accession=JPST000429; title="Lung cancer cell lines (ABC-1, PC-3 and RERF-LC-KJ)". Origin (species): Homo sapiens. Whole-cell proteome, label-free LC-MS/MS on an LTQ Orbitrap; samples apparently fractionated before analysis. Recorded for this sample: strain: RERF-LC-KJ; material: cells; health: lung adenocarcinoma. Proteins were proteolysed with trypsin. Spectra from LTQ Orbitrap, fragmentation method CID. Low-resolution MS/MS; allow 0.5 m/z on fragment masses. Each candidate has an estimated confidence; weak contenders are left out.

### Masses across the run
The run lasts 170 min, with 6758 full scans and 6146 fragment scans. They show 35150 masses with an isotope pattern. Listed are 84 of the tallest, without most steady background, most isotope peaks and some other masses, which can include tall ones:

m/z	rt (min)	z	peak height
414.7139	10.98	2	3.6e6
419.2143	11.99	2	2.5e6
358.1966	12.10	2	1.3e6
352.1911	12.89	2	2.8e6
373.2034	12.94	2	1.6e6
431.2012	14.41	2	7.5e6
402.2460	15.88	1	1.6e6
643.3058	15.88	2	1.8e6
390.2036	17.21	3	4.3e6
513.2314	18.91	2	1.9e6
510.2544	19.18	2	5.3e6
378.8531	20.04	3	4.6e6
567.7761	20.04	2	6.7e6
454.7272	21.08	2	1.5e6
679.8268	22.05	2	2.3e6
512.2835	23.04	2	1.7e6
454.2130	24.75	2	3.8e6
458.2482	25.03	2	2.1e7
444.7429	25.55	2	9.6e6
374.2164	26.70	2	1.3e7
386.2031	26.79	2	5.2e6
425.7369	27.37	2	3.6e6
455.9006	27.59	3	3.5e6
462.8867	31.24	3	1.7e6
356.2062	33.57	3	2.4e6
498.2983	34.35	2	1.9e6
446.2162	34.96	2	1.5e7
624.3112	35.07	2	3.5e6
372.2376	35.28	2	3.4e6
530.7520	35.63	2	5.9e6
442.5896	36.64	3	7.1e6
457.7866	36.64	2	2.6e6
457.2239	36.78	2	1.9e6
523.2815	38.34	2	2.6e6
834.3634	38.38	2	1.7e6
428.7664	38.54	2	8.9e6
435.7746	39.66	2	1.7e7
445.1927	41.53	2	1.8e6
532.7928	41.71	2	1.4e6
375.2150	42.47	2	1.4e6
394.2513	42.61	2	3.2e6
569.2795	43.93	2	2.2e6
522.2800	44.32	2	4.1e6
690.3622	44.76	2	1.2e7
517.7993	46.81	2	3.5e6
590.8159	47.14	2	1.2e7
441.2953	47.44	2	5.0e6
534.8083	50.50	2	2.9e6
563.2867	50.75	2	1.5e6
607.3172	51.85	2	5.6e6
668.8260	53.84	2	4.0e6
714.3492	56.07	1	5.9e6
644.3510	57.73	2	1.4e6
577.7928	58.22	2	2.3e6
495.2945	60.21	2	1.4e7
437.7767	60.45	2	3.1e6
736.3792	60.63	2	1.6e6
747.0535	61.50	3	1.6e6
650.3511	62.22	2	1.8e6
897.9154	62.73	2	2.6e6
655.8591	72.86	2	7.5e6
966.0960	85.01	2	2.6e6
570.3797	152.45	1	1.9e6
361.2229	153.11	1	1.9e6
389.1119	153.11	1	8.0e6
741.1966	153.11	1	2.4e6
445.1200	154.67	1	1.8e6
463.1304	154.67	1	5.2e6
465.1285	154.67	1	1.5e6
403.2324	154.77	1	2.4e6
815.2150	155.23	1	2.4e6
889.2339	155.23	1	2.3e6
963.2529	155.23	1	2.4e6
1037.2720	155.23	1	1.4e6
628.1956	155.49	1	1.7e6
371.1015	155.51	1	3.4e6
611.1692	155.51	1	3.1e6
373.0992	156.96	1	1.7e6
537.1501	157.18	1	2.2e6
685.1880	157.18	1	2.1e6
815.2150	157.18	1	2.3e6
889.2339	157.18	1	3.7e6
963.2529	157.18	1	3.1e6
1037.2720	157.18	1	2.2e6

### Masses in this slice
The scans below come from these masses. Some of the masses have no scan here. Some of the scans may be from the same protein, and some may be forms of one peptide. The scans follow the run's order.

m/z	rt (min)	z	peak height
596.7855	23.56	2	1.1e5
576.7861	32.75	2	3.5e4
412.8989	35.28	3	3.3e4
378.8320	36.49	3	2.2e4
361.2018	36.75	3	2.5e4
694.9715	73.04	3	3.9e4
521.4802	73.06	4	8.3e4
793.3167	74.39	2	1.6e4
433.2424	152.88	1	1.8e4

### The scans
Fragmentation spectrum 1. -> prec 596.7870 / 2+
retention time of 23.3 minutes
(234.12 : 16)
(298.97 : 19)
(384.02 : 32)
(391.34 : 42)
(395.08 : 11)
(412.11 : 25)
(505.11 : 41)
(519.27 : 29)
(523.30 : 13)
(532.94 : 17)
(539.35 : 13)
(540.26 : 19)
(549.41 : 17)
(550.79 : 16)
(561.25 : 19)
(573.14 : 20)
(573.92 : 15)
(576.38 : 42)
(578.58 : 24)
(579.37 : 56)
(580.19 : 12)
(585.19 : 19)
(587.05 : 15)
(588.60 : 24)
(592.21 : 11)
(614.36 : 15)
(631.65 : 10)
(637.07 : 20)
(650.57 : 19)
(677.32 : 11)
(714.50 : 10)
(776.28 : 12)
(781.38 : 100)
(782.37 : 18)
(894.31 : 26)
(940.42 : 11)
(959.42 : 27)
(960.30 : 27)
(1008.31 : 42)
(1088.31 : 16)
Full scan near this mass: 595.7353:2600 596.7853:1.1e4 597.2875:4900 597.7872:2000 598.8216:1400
Peak labels: y2 +SK = 234.12, y5 +C[+71.0371]ND = 637.07, y7 +GS = 781.38, y7++ = 391.34, y8 +L = 894.31, y9 +N = 1008.31, y9++ = 505.11, y10++ +A = 540.26, b3 +IAN = 298.97, b4 +L = 412.11, b9 = 959.42, b4-NH3 = 395.08, y7 isotope = 782.37
Putative peptide: IANLGSC[+71.0371]NDSK
Probability: 0.90

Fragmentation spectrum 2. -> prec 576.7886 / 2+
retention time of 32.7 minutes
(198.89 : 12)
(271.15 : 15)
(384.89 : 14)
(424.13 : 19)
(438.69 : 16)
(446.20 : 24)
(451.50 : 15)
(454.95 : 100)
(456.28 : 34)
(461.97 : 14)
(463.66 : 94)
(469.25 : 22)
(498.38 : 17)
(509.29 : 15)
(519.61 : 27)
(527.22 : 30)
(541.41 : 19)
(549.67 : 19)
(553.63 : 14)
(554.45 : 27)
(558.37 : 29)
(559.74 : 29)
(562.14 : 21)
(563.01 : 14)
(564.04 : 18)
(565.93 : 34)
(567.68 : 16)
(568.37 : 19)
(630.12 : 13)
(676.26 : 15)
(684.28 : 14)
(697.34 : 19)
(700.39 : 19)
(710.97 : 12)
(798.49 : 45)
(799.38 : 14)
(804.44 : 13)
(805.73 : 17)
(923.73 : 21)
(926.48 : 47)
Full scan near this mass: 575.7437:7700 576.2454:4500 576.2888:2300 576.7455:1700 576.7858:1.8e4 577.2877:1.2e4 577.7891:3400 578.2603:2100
Peak labels: y2 +HD = 271.15, y4 +AN = 456.28, y6 +LD = 684.28, y7 +N = 798.49, y8 +Q = 926.48, y8++ = 463.66, b4 = 469.25, b6 +LD = 697.34, y8-H2O++ = 454.95, precursor-H2O++ = 567.68, y7 isotope = 799.38
Putative peptide: LIQNLDANHD
Probability: 0.99

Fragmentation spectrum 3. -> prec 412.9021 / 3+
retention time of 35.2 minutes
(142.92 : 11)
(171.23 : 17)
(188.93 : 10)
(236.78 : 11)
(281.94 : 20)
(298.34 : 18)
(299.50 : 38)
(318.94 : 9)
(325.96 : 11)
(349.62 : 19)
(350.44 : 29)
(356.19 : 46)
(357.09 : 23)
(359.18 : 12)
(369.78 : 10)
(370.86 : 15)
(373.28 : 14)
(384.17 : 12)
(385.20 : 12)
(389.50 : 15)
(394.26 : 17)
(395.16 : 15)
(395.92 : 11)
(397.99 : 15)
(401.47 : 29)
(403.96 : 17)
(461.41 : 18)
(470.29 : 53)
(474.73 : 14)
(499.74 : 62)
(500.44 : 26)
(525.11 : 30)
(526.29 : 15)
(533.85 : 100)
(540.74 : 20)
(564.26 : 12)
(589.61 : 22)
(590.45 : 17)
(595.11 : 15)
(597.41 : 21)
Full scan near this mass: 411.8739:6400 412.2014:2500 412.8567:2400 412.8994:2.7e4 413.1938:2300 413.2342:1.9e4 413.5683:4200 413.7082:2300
Peak labels: y7++ = 384.17, b6 = 597.41, b6++ = 299.50, b7++ +I = 356.19
Putative peptide: GQPDAKIPPNAK as its M+1 isotope
Probability: 0.45
Alternatives: something else - 0.55

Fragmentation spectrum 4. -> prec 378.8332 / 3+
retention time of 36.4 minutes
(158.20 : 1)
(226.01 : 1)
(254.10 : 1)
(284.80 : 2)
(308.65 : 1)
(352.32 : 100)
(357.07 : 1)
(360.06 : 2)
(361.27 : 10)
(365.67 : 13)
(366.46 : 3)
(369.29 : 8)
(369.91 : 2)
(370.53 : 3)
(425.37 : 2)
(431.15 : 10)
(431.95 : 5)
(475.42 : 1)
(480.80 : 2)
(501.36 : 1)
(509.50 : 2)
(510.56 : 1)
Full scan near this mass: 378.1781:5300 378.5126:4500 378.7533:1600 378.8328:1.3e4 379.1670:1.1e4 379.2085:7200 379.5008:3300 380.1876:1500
Peak labels: -
Putative peptide: unidentified

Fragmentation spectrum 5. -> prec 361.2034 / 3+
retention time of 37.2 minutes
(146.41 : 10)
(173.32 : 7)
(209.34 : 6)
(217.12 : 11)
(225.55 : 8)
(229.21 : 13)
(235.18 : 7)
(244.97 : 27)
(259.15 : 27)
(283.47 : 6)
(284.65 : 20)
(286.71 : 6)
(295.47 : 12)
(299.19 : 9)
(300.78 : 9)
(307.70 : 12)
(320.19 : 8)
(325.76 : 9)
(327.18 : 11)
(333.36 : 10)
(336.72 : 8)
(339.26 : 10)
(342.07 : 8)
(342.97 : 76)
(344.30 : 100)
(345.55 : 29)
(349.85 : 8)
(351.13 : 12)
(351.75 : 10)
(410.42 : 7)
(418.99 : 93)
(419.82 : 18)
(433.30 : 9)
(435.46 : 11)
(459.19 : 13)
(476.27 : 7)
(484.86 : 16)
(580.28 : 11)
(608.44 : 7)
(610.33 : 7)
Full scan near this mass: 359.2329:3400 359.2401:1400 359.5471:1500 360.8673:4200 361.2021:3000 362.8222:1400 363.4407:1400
Peak labels: y3++ +VAR = 173.32, y4 +M = 476.27, y5++ +I = 295.47, b2 +ML = 244.97, b7++ = 418.99, y3-H2O = 327.18, a2 = 217.12
Putative peptide: MLTFIMVAR
Probability: 0.90

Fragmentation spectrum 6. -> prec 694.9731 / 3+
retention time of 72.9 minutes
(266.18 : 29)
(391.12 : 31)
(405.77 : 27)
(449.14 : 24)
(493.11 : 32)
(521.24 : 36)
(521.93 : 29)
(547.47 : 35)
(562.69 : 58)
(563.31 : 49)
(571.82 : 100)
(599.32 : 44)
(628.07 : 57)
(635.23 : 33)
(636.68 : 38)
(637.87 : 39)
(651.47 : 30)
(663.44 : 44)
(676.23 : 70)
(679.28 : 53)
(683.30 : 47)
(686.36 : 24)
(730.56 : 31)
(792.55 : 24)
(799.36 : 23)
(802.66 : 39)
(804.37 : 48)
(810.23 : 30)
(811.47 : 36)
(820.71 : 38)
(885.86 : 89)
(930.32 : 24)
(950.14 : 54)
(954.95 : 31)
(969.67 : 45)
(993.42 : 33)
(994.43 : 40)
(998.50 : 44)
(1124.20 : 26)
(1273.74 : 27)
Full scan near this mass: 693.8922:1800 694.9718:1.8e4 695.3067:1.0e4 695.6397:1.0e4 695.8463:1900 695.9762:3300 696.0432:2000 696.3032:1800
Peak labels: y5 = 679.28, y6 +M = 810.23, y6++ = 405.77, y8++ +TM = 521.93, y13++ = 820.71, y13+++ = 547.47, y14++ +M = 885.86, y15++ +Q = 950.14, y16++ +S = 993.42, b9++ = 521.24, b10++ +T = 571.82, b11 +M = 1273.74, y2-H2O = 266.18, y6-H2O = 792.55, b7++ or y9+++ = 391.12
Putative peptide: PSQMEHAMETMMFTFHK
Probability: 0.99

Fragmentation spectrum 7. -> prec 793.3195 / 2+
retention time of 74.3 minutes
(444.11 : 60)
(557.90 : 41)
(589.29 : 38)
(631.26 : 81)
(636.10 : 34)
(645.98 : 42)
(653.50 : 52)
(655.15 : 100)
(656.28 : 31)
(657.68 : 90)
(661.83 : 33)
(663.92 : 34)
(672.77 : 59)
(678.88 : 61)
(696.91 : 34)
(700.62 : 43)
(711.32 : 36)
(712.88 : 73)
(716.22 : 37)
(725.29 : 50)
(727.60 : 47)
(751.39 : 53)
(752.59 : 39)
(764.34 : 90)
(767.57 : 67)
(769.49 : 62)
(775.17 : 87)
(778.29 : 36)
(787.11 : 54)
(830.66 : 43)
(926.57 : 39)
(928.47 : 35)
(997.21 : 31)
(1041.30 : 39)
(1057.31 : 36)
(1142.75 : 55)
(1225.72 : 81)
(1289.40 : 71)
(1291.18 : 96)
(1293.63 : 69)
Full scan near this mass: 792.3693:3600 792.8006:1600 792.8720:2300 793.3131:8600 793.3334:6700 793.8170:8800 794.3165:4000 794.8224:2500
Peak labels: -
Putative peptide: no peptide assigned

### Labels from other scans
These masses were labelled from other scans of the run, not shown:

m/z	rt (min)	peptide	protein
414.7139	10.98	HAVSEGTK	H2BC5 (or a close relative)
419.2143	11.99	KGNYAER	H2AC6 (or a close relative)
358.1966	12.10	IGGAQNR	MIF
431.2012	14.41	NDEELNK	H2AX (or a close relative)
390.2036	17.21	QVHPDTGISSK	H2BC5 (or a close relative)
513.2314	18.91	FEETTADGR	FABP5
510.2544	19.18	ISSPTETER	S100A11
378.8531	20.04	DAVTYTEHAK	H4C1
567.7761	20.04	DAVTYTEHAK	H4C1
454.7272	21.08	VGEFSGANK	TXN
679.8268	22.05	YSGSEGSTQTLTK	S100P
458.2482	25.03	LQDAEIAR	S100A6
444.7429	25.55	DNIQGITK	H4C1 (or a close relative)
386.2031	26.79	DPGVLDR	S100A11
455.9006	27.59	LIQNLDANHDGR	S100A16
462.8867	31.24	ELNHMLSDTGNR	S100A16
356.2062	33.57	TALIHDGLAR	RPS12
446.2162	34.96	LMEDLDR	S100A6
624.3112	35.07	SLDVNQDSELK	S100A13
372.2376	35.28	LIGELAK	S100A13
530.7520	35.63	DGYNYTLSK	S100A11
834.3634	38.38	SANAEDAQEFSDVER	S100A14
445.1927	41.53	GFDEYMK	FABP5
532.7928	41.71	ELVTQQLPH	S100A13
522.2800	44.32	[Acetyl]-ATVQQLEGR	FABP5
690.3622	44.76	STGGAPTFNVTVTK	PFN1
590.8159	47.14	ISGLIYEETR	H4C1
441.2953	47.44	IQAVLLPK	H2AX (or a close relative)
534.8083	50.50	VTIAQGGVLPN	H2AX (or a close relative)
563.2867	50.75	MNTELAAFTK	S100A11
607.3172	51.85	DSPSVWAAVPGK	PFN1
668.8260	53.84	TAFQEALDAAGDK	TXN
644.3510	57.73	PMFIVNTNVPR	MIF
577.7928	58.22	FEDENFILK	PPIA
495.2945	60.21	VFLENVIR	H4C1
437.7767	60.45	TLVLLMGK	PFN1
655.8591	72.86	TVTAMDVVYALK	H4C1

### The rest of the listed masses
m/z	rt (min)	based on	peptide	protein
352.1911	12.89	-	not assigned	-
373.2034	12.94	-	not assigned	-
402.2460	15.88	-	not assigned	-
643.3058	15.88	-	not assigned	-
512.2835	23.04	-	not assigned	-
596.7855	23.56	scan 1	IANLGSC[+71.0371]NDSK	S100A14
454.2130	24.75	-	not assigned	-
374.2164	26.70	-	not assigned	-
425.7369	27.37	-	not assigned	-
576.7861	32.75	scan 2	LIQNLDANHD	S100A16
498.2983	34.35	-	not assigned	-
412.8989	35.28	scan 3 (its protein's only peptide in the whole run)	GQPDAKIPPNAK as its M+1 isotope (only a guess)	FKBP3, if the peptide is right (rests on one peptide)
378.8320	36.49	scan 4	not assigned	-
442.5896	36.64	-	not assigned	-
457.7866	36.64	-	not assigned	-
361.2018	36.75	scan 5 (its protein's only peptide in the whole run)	MLTFIMVAR	CAND2 (rests on one peptide)
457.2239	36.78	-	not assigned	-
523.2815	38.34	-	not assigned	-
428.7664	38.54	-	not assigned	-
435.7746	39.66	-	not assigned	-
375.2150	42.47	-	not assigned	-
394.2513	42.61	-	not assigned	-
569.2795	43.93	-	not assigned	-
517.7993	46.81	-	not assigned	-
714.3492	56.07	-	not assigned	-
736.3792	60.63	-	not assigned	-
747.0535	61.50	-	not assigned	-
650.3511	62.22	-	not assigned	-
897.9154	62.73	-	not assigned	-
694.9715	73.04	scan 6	PSQMEHAMETMMFTFHK	S100A10
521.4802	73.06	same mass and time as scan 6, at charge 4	PSQMEHAMETMMFTFHK	S100A10
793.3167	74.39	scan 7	not assigned	-
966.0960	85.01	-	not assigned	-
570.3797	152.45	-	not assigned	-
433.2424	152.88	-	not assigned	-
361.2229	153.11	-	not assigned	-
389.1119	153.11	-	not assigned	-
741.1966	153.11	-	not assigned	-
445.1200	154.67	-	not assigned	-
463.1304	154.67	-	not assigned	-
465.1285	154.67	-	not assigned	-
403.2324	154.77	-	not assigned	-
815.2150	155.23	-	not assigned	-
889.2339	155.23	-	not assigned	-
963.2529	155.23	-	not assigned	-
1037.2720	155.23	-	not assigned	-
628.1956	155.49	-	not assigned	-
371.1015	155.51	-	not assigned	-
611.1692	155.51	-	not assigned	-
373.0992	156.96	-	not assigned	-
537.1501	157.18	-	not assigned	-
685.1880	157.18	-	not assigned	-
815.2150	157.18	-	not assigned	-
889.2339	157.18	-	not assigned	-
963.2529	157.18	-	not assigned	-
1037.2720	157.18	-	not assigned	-